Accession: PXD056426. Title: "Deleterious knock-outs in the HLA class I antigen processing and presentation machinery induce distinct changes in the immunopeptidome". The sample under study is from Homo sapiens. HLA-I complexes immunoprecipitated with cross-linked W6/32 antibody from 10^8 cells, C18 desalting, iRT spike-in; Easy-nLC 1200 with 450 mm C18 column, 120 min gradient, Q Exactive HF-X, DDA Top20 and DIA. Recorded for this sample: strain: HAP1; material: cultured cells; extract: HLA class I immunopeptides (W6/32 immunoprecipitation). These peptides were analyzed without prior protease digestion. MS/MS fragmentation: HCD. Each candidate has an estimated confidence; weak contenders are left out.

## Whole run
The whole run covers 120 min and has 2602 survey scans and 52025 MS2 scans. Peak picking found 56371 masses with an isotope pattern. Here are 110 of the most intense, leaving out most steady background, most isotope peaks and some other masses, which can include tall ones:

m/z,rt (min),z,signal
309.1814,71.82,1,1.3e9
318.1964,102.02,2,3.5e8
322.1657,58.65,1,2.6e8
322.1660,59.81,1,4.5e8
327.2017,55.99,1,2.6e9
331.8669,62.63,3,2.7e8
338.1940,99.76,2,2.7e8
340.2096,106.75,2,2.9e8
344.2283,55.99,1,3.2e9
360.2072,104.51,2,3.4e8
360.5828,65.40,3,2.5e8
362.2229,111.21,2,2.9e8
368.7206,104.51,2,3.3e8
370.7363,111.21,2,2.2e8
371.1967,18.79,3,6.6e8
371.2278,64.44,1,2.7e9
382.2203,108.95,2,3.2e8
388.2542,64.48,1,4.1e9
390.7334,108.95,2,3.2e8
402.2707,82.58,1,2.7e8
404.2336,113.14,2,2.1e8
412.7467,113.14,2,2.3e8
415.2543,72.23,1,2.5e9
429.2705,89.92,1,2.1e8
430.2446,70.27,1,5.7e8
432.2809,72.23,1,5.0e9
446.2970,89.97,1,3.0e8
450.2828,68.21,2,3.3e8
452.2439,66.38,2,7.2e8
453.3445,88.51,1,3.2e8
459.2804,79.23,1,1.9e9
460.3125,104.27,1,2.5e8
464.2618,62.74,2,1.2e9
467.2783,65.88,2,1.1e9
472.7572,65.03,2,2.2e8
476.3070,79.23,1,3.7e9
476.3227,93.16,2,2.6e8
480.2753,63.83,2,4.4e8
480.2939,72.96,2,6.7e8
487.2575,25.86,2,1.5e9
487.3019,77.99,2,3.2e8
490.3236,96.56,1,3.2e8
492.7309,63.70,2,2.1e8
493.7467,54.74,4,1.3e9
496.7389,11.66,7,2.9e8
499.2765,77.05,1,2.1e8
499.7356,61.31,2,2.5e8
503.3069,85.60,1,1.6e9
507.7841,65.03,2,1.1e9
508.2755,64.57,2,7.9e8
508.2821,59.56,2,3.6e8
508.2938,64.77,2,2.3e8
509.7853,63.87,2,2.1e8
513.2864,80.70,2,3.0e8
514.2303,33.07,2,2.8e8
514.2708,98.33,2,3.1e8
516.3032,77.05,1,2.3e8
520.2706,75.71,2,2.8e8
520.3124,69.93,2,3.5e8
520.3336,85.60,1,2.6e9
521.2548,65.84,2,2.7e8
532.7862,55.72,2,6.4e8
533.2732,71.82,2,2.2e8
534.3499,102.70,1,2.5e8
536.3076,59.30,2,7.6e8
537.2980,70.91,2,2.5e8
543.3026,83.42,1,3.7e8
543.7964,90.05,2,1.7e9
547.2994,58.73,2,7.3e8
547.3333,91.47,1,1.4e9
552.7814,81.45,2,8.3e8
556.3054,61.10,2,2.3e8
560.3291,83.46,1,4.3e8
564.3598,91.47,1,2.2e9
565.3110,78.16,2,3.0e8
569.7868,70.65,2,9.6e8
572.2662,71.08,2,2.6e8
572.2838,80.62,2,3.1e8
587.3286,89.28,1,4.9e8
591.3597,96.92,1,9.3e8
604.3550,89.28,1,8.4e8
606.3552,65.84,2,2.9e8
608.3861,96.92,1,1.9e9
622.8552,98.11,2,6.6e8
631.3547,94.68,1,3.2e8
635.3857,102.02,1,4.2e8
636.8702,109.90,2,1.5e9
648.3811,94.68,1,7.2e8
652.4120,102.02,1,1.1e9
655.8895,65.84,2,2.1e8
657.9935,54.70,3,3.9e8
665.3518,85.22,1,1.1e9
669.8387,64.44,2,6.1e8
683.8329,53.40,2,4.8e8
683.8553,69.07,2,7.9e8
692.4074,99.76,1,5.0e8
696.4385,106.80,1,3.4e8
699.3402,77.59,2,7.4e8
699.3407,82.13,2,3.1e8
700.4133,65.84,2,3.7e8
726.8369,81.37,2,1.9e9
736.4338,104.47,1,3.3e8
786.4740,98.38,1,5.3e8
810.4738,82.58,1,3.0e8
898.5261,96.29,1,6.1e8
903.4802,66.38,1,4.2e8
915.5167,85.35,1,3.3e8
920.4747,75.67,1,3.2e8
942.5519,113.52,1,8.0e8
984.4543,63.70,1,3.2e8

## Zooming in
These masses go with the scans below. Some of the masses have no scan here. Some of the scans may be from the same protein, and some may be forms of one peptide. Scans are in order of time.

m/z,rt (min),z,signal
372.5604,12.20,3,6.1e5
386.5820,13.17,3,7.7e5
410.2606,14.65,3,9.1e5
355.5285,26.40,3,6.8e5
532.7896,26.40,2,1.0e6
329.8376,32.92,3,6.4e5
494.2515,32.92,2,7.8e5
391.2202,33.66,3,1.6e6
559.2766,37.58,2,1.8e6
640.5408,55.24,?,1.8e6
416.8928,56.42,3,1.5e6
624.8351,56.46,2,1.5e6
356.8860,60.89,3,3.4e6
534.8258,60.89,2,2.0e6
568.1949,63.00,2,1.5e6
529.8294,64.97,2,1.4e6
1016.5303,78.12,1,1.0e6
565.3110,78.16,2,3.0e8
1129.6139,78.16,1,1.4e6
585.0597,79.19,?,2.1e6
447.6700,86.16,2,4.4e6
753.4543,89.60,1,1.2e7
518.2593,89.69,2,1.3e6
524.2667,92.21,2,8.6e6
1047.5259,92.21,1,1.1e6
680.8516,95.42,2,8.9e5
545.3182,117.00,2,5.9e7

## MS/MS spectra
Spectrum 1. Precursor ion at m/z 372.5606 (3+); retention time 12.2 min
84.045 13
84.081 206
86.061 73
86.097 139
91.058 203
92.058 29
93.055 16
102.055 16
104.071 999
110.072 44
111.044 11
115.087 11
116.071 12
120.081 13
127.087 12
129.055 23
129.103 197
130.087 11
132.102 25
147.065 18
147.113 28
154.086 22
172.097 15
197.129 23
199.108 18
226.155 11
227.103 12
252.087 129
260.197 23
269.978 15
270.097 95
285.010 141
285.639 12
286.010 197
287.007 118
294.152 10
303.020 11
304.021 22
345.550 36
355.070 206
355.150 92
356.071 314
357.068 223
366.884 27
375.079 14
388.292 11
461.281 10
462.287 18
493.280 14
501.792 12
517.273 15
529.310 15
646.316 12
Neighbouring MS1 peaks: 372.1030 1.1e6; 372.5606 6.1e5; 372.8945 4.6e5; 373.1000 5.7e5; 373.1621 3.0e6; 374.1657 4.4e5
Ions assigned: y1 132.102, y2 260.197, y3 388.292, p-NH3+++ 366.884, imm(K-NH3) 84.081, imm(L/I) 86.097, imm(H) 110.072
Proposed peptide: KM[+15.9949]TTHLKKL (highly likely)

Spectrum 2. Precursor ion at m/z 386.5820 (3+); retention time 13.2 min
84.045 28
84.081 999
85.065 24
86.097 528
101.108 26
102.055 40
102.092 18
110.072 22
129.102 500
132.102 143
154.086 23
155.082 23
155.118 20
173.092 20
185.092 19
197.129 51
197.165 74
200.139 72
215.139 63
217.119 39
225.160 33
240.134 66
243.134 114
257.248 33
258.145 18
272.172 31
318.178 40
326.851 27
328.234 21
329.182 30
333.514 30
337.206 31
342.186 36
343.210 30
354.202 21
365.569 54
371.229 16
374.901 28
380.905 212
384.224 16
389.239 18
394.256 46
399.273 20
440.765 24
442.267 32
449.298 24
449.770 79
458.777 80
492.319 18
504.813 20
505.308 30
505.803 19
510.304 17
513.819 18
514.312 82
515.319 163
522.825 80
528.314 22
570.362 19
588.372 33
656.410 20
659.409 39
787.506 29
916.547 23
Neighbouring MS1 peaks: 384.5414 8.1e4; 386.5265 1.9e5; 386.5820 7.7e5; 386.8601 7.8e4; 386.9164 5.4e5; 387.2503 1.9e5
Ions assigned: y1 132.102, y3 389.239, y5 588.372, y6 659.409, y7 787.506, y7++ 394.256, y8 916.547, y8++ 458.777, y9++ 515.319, b3 371.229, b5 570.362, b8++ 449.298, b9++ 513.819, y2-H2O 243.134, y4-H2O 442.267, y8-H2O++ 449.770, b2-NH3 225.160, b3-NH3 354.202, b9-H2O++ 504.813, b9-NH3++ 505.308, a1 101.108, p-NH3+++ 380.905, int(KAK) 328.234, int(EKA) 329.182, int(KAKA) 399.273, imm(E-H2O) 84.045, imm(K-NH3) 84.081, imm(L/I) 86.097, imm(E) 102.055
Proposed peptide: KLEKAKAKEL (almost certain)

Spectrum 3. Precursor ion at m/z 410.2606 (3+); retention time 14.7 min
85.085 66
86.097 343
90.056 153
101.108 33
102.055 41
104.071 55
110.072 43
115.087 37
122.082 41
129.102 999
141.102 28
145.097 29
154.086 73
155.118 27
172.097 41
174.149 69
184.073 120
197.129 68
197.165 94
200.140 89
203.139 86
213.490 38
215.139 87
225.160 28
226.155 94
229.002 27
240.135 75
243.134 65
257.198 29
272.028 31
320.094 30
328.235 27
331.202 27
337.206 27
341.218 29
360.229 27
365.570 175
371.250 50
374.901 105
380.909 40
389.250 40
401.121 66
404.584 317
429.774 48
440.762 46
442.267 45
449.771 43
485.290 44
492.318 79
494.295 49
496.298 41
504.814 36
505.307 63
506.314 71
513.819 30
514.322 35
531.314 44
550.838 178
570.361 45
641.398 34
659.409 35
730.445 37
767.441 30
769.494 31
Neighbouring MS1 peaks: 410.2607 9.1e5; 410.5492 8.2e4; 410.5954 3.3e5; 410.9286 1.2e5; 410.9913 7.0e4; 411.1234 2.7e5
Against scan 2, the neutral mass is about 71.04 Da heavier. The peaks in common include that scan's b5 and b9++. Moved by the same mass, divided by the ion's charge: that scan's y1 to 203.139 (y2 here), y5 to 659.409 (y6 here), y6 to 730.445 (y7 here), y7++ to 429.774 (y8++ here), y8++ to 494.295 (y9++ here).
Ions assigned: y1 90.056, y2 203.139, y5 531.314, y6 659.409, y7 730.445, y8++ 429.774, y9++ 494.295, y10++ 550.838, b5 570.361, b7 769.494, b9++ 513.819, y4-H2O 442.267, y6-H2O 641.398, y9-H2O++ 485.290, b2-NH3 225.160, b6-NH3++ 341.218, b9-H2O++ 504.814, b9-NH3++ 505.307, a1 101.108, p-NH3+++ 404.584, int(KAK) 328.235, imm(L/I) 86.097, imm(E) 102.055, b9++ M+1 514.322
Proposed peptide: KLEKAKAKELA (almost certain)

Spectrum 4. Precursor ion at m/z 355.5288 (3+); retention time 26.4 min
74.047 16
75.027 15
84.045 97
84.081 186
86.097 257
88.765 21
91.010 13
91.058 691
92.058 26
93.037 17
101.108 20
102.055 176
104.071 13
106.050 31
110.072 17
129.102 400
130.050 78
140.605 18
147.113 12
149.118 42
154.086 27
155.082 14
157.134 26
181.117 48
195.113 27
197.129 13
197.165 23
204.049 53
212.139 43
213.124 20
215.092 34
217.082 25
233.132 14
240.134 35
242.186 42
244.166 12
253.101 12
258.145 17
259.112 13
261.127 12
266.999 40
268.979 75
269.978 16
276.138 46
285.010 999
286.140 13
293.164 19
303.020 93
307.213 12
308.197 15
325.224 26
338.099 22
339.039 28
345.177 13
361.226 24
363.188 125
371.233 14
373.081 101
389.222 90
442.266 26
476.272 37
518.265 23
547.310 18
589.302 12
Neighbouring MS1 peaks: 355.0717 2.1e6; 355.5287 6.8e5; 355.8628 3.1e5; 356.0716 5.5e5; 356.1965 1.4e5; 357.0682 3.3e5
Ions assigned: y1 106.050, y3 363.188, y4 476.272, y5 547.310, b2 276.138, b3 389.222, b3++ 195.113, b4 518.265, b5 589.302, y2-H2O 217.082, y3-H2O 345.177, b2-CH4SO 212.139, b2-NH3 259.112, b3-CH4SO 325.224, a1 101.108, a3 361.226, imm(E-H2O) 84.045, imm(K-NH3) 84.081, imm(L/I) 86.097, imm(E) 102.055
Proposed peptide: KM[+15.9949]IEAIKES (almost certain)

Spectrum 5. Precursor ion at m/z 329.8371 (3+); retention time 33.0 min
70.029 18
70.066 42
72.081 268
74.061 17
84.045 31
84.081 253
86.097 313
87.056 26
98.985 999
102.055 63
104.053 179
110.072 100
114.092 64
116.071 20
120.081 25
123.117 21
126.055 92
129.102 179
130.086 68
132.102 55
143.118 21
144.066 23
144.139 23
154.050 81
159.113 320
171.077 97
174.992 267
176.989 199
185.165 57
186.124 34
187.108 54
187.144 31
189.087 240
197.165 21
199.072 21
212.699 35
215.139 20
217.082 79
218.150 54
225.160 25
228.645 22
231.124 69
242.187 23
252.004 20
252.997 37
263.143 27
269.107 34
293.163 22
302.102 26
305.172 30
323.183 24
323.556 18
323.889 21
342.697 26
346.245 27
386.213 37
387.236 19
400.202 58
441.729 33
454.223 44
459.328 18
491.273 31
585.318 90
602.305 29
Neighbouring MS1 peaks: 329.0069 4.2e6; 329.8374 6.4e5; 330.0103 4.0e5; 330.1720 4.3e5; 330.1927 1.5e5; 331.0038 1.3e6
Ions assigned: y1 132.102, y2 263.143, y3 400.202, y5 585.318, y5++ 293.163, y6++ 342.697, y7++ 386.213, b2 217.082, y1-H2O 114.092, y8-H2O++ 441.729, b2-H2O 199.072, a2 189.087, int(GKH) 323.183, int(GKHM) 454.223, imm(V) 72.081, imm(E-H2O) 84.045, imm(K-NH3) 84.081, imm(L/I) 86.097, imm(E) 102.055, imm(M) 104.053, imm(H) 110.072
Proposed peptide: SESVGKHML (almost certain)

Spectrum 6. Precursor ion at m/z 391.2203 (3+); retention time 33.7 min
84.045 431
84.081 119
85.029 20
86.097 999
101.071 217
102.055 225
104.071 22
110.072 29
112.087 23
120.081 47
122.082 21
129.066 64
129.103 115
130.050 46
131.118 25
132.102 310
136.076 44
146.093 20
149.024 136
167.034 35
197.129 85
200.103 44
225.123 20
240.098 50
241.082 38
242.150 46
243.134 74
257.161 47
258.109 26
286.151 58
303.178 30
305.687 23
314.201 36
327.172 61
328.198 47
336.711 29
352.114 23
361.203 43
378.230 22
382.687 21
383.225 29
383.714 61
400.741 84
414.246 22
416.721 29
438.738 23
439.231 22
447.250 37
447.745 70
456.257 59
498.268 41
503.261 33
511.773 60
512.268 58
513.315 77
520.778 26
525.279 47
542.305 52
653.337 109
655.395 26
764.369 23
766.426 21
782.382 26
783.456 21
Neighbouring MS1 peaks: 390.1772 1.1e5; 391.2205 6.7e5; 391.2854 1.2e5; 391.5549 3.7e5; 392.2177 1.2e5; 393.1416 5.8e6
Ions assigned: y1 132.102, b2 286.151, b3 414.246, b4 542.305, b5 655.395, b5++ 328.198, b7++ 456.257, b8++ 520.778, y2-H2O 243.134, b4-NH3 525.279, b6-NH3 766.426, b6-H2O++ 383.225, b6-NH3++ 383.714, b7-H2O++ 447.250, b7-NH3++ 447.745, b8-H2O++ 511.773, b8-NH3++ 512.268, int(QE-H2O) 240.098, int(QL) 242.150, int(KQ) 257.161, int(QE) 258.109, int(QLQQ) 498.268, imm(E-H2O) 84.045, imm(K-NH3) 84.081, imm(L/I) 86.097, imm(Q) 101.071, imm(E) 102.055, imm(R-NH3) 112.087
Proposed peptide: REKQLQQEL (almost certain)

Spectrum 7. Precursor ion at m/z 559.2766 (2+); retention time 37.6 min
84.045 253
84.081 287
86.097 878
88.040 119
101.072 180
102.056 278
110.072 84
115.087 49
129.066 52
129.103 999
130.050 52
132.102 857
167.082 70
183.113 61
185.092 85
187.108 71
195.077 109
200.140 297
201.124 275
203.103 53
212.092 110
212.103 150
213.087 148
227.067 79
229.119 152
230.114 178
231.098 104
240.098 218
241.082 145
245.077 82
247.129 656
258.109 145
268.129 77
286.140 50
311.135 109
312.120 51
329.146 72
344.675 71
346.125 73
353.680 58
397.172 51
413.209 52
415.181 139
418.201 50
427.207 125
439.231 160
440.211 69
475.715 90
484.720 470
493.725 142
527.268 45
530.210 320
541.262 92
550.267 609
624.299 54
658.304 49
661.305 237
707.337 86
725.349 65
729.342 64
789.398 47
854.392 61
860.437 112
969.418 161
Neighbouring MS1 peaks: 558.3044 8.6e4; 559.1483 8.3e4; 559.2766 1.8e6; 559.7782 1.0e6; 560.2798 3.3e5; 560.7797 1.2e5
Ions assigned: y1 132.102, y2 247.129, y6 661.305, y7 789.398, y8 860.437, b2 258.109, b3 329.146, b9++ 493.725, y2-H2O 229.119, b2-H2O 240.098, b2-NH3 241.082, b3-H2O 311.135, b3-NH3 312.120, b4-H2O 439.231, b4-NH3 440.211, b6-NH3 624.299, b7-NH3 725.349, b8-NH3 854.392, b8-H2O++ 427.207, b9-NH3 969.418, b9-H2O++ 484.720, a1 101.072, a2 230.114, p-H2O++ 550.267, int(PS-H2O) 167.082, int(PS) 185.092, int(AK) 200.140, int(TE-CO) 203.103, int(TE-H2O) 213.087, int(ED-H2O) 227.067, int(TE) 231.098, int(ED) 245.077, int(PST-H2O) 268.129, int(PST) 286.140, int(TED) 346.125, int(PSTE) 415.181, int(PSTED) 530.210, imm(E-H2O) 84.045, imm(K-NH3) 84.081, imm(L/I) 86.097, imm(D) 88.040, imm(E) 102.056
Proposed peptide: QEAKPSTEDL (almost certain)

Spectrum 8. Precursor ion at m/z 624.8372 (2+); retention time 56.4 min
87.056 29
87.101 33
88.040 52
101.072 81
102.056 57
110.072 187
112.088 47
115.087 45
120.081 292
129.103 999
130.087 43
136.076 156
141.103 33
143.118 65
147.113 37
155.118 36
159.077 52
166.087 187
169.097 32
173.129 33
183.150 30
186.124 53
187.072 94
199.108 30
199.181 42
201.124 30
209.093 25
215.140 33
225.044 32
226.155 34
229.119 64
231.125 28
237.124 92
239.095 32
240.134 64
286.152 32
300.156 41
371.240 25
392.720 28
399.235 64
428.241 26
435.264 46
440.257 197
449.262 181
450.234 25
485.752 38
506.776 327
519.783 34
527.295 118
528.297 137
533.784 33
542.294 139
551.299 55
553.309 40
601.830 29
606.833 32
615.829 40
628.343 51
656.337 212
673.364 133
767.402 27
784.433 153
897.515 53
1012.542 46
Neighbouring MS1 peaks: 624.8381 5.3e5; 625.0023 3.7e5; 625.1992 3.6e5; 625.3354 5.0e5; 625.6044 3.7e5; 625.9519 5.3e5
Ions assigned: y1 166.087, y2 237.124, b2 286.152, b3 399.235, b4 527.295, b5 656.337, b6 784.433, b6++ 392.720, b7 897.515, b7++ 449.262, b8 1012.542, b8++ 506.776, b9++ 542.294, b6-NH3 767.402, b7-H2O++ 440.257, b9-NH3++ 533.784, a3 371.240, a5 628.343, p-H2O++ 615.829, int(DA-CO) 159.077, int(DA) 187.072, int(LD-CO) 201.124, int(LD) 229.119, int(LDA) 300.156, imm(D) 88.040, imm(Q) 101.072, imm(E) 102.056, imm(R-NH3) 112.088, imm(F) 120.081
Proposed peptide: REIQEKLDAF (almost certain)

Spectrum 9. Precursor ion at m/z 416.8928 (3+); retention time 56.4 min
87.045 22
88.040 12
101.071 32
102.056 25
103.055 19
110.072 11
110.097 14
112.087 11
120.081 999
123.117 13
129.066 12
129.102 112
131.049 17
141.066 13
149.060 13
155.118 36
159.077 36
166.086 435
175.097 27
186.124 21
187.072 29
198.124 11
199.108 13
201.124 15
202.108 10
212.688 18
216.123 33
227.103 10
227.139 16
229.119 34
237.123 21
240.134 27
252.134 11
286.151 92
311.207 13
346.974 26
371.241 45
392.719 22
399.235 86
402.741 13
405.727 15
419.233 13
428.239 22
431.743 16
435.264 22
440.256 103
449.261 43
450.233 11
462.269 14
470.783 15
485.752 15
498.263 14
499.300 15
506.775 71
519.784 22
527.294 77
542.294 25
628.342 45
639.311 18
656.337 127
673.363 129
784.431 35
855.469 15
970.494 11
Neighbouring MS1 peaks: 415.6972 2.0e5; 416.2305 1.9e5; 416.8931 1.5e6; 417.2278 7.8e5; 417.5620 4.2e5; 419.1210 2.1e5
Same neutral mass as scan 8, in a different charge state and at about the same time. The peaks in common include scan 8's b5, b6, b6++, b7++, b8++, b9++, y1 and y2.
Ions assigned: y1 166.086, y2 237.123, b2 286.151, b3 399.235, b4 527.294, b5 656.337, b6 784.431, b6++ 392.719, b7++ 449.261, b8++ 506.775, b9++ 542.294, b5-NH3 639.311, b7-H2O++ 440.256, b8-NH3++ 498.263, a3 371.241, a4 499.300, a5 628.342, int(DA-CO) 159.077, int(DA) 187.072, int(LD-CO) 201.124, int(LD) 229.119, imm(D) 88.040, imm(Q) 101.071, imm(E) 102.056, imm(R-NH3) 112.087, imm(F) 120.081
Proposed peptide: REIQEKLDAF (almost certain)

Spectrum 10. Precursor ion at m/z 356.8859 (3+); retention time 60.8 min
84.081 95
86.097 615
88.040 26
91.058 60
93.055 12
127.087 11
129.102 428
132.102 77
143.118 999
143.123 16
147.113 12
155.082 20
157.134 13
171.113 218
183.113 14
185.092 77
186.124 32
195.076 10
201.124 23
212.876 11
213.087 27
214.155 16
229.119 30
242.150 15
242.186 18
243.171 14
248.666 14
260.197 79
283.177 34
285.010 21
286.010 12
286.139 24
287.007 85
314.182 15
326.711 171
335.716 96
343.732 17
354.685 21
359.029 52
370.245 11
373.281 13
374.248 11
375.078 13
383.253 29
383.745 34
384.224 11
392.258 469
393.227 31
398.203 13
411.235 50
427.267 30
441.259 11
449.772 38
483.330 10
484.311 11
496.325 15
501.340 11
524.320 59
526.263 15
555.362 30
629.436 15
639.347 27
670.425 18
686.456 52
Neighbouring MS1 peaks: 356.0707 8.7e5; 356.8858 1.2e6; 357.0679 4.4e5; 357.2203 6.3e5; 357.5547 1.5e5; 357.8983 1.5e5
Ions assigned: y1 132.102, y2 260.197, y3 373.281, y4 501.340, y5 629.436, y6 686.456, y6++ 343.732, y7++ 392.258, y8++ 449.772, b2 171.113, b3 286.139, y2-H2O 242.186, y2-NH3 243.171, y4-H2O 483.330, y4-NH3 484.311, y7-NH3++ 383.745, y8-NH3++ 441.259, a2 143.118, int(PG-CO) 127.087, int(PG) 155.082, int(DP-CO) 185.092, int(GK) 186.124, int(LD-CO) 201.124, int(DP) 213.087, int(QI-CO) 214.155, int(LD) 229.119, int(QI) 242.150, int(PGK) 283.177, int(GKQ) 314.182, int(KQI) 370.245, int(DPGK) 398.203, int(PGKQ) 411.235, int(GKQI) 427.267, int(PGKQI) 524.320, imm(K-NH3) 84.081, imm(L/I) 86.097, imm(D) 88.040
Proposed peptide: GLDPGKQIKL (almost certain)

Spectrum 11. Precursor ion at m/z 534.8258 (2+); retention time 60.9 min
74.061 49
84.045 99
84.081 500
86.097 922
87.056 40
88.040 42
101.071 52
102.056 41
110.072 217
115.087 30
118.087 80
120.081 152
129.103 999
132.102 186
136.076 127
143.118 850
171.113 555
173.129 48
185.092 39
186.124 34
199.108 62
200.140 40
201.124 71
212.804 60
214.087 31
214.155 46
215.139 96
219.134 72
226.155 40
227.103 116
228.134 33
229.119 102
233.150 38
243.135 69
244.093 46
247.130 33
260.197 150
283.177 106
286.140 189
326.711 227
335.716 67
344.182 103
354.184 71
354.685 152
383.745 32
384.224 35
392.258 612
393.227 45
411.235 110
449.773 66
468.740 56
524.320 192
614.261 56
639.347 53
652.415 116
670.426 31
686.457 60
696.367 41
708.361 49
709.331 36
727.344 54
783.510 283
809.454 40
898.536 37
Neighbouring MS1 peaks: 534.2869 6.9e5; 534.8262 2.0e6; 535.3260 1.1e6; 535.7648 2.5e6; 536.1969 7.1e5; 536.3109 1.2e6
The same neutral mass as scan 10, in a different charge state and at about the same time. Recurring here: scan 10's b2, b3, y1, y2, y6, y7++ and y8++.
Ions assigned: y1 132.102, y2 260.197, y6 686.457, y7 783.510, y7++ 392.258, y8 898.536, y8++ 449.773, b2 171.113, b3 286.140, b7 696.367, b8 809.454, y7-NH3++ 383.745, a2 143.118, int(GK) 186.124, int(LD-CO) 201.124, int(LD) 229.119, int(PGK) 283.177, int(PGKQ) 411.235, int(PGKQI) 524.320, int(PGKQIK) 652.415, imm(Q-NH3) 84.045, imm(K-NH3) 84.081, imm(L/I) 86.097, imm(D) 88.040, imm(Q) 101.071
Proposed peptide: GLDPGKQIKL (almost certain)

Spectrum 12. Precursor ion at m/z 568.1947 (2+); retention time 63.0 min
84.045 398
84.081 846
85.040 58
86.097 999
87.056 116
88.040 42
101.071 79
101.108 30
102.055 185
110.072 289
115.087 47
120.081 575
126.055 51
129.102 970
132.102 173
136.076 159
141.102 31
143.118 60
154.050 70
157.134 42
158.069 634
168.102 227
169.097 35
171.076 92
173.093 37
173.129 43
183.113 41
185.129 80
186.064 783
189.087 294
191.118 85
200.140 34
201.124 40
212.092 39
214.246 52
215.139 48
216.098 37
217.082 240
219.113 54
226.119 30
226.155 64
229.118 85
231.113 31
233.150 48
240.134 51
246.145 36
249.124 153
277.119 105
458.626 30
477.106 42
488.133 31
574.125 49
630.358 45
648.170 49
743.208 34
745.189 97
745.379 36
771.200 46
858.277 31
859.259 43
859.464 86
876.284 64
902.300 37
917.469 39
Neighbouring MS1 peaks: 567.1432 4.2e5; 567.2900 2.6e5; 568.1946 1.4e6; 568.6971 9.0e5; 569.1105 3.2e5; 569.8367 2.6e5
Ions assigned: nothing assigned
Proposed peptide: unknown

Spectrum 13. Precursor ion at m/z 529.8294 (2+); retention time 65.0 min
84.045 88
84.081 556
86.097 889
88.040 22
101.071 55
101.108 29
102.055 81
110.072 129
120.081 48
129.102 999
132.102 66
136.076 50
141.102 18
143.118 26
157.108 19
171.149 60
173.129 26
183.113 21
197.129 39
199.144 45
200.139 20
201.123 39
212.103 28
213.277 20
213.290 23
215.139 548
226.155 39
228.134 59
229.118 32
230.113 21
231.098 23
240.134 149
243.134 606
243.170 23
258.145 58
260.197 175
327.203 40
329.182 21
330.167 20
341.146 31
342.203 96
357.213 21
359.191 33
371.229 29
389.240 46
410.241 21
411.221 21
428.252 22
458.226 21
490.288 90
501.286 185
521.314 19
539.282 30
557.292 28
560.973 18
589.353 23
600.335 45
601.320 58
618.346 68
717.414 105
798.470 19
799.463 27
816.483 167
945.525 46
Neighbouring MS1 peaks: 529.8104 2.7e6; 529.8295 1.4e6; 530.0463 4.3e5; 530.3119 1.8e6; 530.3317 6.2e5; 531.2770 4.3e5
Ions assigned: y1 132.102, y2 260.197, y3 389.240, y5 589.353, b2 258.145, b3 357.213, b7 799.463, y2-NH3 243.170, y3-H2O 371.229, b2-H2O 240.134, a1 101.108, p-NH3++ 521.314, int(SLE) 330.167, int(EVI) 342.203, imm(E-H2O) 84.045, imm(K-NH3) 84.081, imm(L/I) 86.097, imm(E) 102.055
Proposed peptide: KEVISLEKL (highly likely); alternatively KEIVTLDKL (less likely)
More than one peptide fits the precursor and some of the fragments.

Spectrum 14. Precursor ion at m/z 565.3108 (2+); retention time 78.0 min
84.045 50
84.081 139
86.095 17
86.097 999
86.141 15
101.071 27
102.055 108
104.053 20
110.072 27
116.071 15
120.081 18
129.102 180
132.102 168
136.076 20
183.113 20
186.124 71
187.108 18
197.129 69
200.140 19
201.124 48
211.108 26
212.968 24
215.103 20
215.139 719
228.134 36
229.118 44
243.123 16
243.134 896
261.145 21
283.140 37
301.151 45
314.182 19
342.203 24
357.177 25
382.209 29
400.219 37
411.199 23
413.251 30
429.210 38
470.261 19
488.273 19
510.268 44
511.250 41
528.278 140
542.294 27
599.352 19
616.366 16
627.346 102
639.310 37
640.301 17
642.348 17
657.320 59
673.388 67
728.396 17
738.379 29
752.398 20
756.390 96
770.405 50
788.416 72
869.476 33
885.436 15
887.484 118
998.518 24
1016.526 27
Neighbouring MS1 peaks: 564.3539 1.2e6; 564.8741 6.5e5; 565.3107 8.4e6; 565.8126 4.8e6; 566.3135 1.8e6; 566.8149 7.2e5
Ions assigned: y1 132.102, y2 261.145, y4 488.273, y5 616.366, y6 673.388, y7 788.416, y8 887.484, y9 1016.526, b2 243.134, b3 342.203, b6 642.348, b7 770.405, b8 869.476, b9 998.518, y4-H2O 470.261, b7-H2O 752.398, a2 215.139, int(GK) 186.124, int(VD-CO) 187.108, int(QV-CO) 200.140, int(EV-CO) 201.124, int(EV-H2O) 211.108, int(VD) 215.103, int(QV) 228.134, int(EV) 229.118, int(DGK) 301.151, int(GKQ) 314.182, int(QVE) 357.177, int(VDGK) 400.219, int(GKQV) 413.251, int(DGKQ) 429.210, imm(E-H2O) 84.045, imm(K-NH3) 84.081, imm(L/I) 86.097, imm(Q) 101.071, imm(E) 102.055
Proposed peptide: IEVDGKQVEL (almost certain)

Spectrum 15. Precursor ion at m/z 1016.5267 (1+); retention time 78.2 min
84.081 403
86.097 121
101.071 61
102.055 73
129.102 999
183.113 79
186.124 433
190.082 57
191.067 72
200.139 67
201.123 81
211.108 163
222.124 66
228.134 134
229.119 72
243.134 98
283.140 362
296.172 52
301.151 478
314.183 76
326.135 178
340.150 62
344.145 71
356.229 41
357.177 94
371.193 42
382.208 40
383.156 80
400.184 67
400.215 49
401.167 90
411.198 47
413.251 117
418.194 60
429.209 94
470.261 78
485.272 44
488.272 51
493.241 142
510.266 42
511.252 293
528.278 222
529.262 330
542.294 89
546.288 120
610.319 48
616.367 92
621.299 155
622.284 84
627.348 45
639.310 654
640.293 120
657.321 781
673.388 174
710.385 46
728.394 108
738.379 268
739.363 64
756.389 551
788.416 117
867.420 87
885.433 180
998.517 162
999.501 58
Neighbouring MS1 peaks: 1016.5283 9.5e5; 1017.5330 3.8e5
Compared with scan 14, the neutral mass is about 113.09 Da lighter. The peaks in common include that scan's y4, y5, y6 and y7. Shifted by that mass: that scan's b3 to 229.119 (b2 here), b6 to 529.262 (b5 here), b7 to 657.321 (b6 here), b8 to 756.389 (b7 here), b9 to 885.433 (b8 here).
Ions assigned: y4 488.272, y5 616.367, y6 673.388, y7 788.416, b2 229.119, b3 344.145, b4 401.167, b5 529.262, b6 657.321, b7 756.389, b8 885.433, y2-H2O 243.134, y4-H2O 470.261, b4-H2O 383.156, b5-H2O 511.252, b6-H2O 639.310, b6-NH3 640.293, b7-H2O 738.379, b7-NH3 739.363, b8-H2O 867.420, a1 102.055, a2 201.123, a7 728.394, p-H2O 998.517, p-NH3 999.501, int(GK) 186.124, int(QV-CO) 200.139, int(QV) 228.134, int(DGK) 301.151, int(GKQ) 314.183, int(KQV) 356.229, int(QVE) 357.177, int(GKQV) 413.251, int(DGKQ) 429.209, int(KQVE) 485.272, imm(K-NH3) 84.081, imm(L/I) 86.097, imm(Q) 101.071
Proposed peptide: EVDGKQVEL (almost certain)

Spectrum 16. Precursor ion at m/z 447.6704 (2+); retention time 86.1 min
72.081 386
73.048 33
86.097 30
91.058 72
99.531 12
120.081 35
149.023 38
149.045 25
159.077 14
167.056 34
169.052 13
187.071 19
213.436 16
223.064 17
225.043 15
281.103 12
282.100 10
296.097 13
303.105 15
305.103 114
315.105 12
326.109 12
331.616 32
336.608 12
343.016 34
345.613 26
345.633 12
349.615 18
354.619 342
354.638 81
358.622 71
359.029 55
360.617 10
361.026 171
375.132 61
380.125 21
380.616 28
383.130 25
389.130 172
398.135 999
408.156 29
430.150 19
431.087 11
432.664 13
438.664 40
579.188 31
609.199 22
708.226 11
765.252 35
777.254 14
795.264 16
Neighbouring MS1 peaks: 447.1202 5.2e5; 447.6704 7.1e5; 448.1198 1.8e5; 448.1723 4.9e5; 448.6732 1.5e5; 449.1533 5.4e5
Ions assigned: nothing assigned
Proposed peptide: no peptide assigned

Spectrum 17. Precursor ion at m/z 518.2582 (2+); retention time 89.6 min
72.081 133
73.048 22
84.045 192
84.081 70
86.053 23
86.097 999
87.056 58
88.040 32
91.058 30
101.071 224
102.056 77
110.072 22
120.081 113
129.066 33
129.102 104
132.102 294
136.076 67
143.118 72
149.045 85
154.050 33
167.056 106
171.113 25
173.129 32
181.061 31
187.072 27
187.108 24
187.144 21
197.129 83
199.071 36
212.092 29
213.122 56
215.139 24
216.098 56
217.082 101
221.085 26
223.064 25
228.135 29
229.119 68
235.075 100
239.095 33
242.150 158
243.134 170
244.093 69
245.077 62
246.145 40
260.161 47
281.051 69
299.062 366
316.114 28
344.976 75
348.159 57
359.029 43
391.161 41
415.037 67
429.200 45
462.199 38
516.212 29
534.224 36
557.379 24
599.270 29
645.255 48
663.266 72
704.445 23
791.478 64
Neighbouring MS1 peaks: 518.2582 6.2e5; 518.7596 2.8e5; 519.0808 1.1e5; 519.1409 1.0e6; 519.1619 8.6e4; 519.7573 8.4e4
Ions assigned: y1 132.102, y2 260.161, b2 235.075, b3 348.159, b5 534.224, b6 663.266, y2-H2O 242.150, y2-NH3 243.134, b5-H2O 516.212, b6-CH4SO 599.270, b6-H2O 645.255, int(GEE) 316.114, int(LGEE) 429.200, imm(E-H2O) 84.045, imm(L/I) 86.097, imm(Q) 101.071, imm(E) 102.056
Proposed peptide: SM[+15.9949]LGEEIQL (almost certain)

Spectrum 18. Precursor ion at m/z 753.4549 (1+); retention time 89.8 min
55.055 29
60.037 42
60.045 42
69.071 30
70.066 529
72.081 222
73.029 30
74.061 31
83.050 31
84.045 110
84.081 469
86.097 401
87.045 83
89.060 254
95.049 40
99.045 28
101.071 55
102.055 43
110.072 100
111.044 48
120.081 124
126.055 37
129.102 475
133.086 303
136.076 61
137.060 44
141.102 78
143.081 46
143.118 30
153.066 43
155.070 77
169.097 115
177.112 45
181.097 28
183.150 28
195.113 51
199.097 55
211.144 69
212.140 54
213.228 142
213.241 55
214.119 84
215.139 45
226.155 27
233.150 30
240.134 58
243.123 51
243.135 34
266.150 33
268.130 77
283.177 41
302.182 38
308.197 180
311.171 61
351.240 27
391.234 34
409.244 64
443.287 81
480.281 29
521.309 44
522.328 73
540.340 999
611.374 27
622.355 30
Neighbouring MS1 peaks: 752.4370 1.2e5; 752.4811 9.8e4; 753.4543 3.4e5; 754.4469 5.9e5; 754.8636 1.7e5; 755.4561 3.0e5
Ions assigned: y2 233.150, y4 443.287, y5 540.340, y6 611.374, b2 143.081, b3 214.119, b4 311.171, b6 521.309, b7 622.355, y2-H2O 215.139, y5-H2O 522.328, a4 283.177, int(AAP) 240.134, int(APP) 266.150, int(PPL) 308.197, int(PPLT) 409.244, imm(P) 70.066, imm(T) 74.061, imm(L/I) 86.097
Proposed peptide: AAAPPLTL (almost certain)

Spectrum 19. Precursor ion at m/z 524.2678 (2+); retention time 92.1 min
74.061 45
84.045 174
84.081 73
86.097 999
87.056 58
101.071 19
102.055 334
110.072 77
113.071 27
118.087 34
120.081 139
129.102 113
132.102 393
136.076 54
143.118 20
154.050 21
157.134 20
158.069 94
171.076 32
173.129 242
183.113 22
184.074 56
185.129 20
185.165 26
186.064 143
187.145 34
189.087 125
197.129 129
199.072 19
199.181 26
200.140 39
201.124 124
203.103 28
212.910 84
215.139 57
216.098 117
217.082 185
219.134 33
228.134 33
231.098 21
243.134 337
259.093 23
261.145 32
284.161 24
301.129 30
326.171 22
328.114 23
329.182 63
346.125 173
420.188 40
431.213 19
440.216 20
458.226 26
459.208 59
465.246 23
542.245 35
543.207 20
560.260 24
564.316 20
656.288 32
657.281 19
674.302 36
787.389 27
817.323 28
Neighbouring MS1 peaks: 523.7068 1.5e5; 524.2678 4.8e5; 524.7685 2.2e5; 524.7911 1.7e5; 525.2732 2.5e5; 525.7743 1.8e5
Ions assigned: y1 132.102, y2 261.145, b2 217.082, b3 346.125, b4 459.208, b5 560.260, b6 674.302, b7 787.389, y2-H2O 243.134, b2-H2O 199.072, b3-H2O 328.114, b5-H2O 542.245, b6-H2O 656.288, b6-NH3 657.281, a2 189.087, a4 431.213, int(IT-CO) 187.145, int(IT-H2O) 197.129, int(NI-CO) 200.140, int(IT) 215.139, int(TN) 216.098, int(NI) 228.134, int(EE-CO) 231.098, int(EE) 259.093, int(ITN) 329.182, int(EITN) 458.226, imm(T) 74.061, imm(E-H2O) 84.045, imm(L/I) 86.097, imm(N) 87.056, imm(E) 102.055
Proposed peptide: SEEITNIEL (almost certain)

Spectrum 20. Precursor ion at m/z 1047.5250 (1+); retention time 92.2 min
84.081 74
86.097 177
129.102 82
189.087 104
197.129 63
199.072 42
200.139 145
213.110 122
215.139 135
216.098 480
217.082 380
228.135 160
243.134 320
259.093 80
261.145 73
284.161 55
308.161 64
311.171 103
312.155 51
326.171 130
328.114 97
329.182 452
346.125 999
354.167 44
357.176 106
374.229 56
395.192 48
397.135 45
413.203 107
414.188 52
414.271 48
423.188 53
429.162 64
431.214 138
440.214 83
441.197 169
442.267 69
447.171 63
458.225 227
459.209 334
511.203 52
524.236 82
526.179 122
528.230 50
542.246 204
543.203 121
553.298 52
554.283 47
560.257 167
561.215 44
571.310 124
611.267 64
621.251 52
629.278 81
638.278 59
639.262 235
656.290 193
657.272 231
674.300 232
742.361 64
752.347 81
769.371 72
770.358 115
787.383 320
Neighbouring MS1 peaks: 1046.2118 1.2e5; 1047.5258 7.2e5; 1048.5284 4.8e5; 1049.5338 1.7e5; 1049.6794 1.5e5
Same neutral mass as scan 19, in a different charge state and at about the same time. Recurring here: that scan's b2, b3, b4, b5, b6, b7 and y2.
Ions assigned: y2 261.145, y3 374.229, b2 217.082, b3 346.125, b4 459.209, b5 560.257, b6 674.300, b7 787.383, y2-H2O 243.134, y5-H2O 571.310, b4-H2O 441.197, b5-H2O 542.246, b6-H2O 656.290, b6-NH3 657.272, b7-H2O 769.371, b7-NH3 770.358, a2 189.087, a4 431.214, int(IT-H2O) 197.129, int(NI-CO) 200.139, int(IT) 215.139, int(TN) 216.098, int(NI) 228.135, int(EE) 259.093, int(ITN-H2O) 311.171, int(ITN) 329.182, int(NIE) 357.176, int(ITNI) 442.267, int(EITN) 458.225, imm(L/I) 86.097
Proposed peptide: SEEITNIEL (almost certain)

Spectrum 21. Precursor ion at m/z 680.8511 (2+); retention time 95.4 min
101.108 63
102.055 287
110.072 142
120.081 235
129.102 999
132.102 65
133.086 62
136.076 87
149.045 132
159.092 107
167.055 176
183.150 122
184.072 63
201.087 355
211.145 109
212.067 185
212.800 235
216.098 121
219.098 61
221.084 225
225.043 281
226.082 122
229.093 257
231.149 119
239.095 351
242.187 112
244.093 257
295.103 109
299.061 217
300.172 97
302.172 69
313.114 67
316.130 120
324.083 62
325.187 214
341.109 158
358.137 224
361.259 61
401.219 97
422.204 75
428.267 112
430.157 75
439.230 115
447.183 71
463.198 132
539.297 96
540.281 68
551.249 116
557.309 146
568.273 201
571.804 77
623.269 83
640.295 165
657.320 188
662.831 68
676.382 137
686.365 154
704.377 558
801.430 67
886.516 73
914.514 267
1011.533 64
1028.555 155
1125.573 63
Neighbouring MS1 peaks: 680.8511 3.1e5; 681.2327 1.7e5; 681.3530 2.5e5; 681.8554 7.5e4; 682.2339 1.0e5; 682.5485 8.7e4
Ions assigned: y2 219.098, y4 447.183, y6 657.320, b2 242.187, b3 428.267, b4 557.309, b5 704.377, b6 801.430, b6++ 401.219, b7 914.514, b8 1028.555, b9++ 571.804, y2-H2O 201.087, y4-NH3 430.157, y6-NH3 640.295, b4-H2O 539.297, b4-NH3 540.281, b5-H2O 686.365, b8-NH3 1011.533, b9-NH3 1125.573, a1 101.108, a5 676.382, a7 886.516, int(PIN) 325.187, int(NNE) 358.137, int(PINN) 439.230, int(WEF) 463.198, int(PINNE) 568.273, imm(E) 102.055, imm(F) 120.081, imm(W) 159.092
Proposed peptide: KLWEFPINNEA (almost certain)

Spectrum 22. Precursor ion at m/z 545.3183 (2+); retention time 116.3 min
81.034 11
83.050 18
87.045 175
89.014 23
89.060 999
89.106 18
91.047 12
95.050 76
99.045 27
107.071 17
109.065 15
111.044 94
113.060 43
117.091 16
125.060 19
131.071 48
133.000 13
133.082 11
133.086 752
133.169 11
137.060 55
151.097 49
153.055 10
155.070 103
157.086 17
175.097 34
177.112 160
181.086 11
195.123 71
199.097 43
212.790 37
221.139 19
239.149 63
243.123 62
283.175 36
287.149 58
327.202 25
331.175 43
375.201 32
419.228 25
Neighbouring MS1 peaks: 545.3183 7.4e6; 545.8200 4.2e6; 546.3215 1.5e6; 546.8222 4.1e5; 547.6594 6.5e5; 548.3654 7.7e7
Ions assigned: nothing assigned
Proposed peptide: no peptide assigned

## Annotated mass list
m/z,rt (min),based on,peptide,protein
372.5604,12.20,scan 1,KM[+15.9949]TTHLKKL,SUMO1
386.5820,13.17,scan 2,KLEKAKAKEL,RPL7A
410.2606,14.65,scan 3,KLEKAKAKELA,RPL7A
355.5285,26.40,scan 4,KM[+15.9949]IEAIKES,SUPT16H
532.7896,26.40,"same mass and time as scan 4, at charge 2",KM[+15.9949]IEAIKES,SUPT16H
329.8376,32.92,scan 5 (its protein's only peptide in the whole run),SESVGKHML,UBXN7 (rests on one peptide)
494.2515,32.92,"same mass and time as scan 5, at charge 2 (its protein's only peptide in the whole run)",SESVGKHML,UBXN7 (rests on one peptide)
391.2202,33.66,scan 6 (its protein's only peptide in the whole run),REKQLQQEL,HDAC9 (rests on one peptide)
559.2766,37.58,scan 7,QEAKPSTEDL,SUMO1
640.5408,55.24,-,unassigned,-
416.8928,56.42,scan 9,REIQEKLDAF,OPA1
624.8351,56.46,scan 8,REIQEKLDAF,OPA1
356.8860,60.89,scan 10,GLDPGKQIKL,MSH2
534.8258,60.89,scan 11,GLDPGKQIKL,MSH2
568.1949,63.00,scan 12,unassigned,-
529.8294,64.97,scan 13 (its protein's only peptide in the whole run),KEVISLEKL,GAN (rests on one peptide)
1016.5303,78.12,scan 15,EVDGKQVEL,RHOA (or a close relative)
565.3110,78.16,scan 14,IEVDGKQVEL,RHOA (or a close relative)
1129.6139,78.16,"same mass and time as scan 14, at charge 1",IEVDGKQVEL,RHOA (or a close relative)
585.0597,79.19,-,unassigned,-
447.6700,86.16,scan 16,unassigned,-
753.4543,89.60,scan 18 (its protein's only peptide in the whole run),AAAPPLTL,BBC3 (rests on one peptide)
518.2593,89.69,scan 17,SM[+15.9949]LGEEIQL,GREB1
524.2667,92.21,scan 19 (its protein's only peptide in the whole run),SEEITNIEL,PIGK (rests on one peptide)
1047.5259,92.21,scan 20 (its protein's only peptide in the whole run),SEEITNIEL,PIGK (rests on one peptide)
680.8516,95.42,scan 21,KLWEFPINNEA,MRPS31
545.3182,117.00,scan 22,"likely an ethoxylated polymer, in a series with steps of C2H4O",-

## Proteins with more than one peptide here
- Scans 1 and 7: 2 peptides of Small ubiquitin-related modifier 1 (SUMO1, P63165). These scans cover residues 4-13 and 39-47 of its 101 residues.
- Scans 2 and 3: 2 peptides of Large ribosomal subunit protein eL8 (RPL7A, P62424). These scans cover residues 252-262 of its 266 residues.
- Scans 14 and 15: 2 peptides of Transforming protein RhoA (RHOA, P61586). These scans cover residues 46-55 of its 193 residues. Each could also come from a close relative.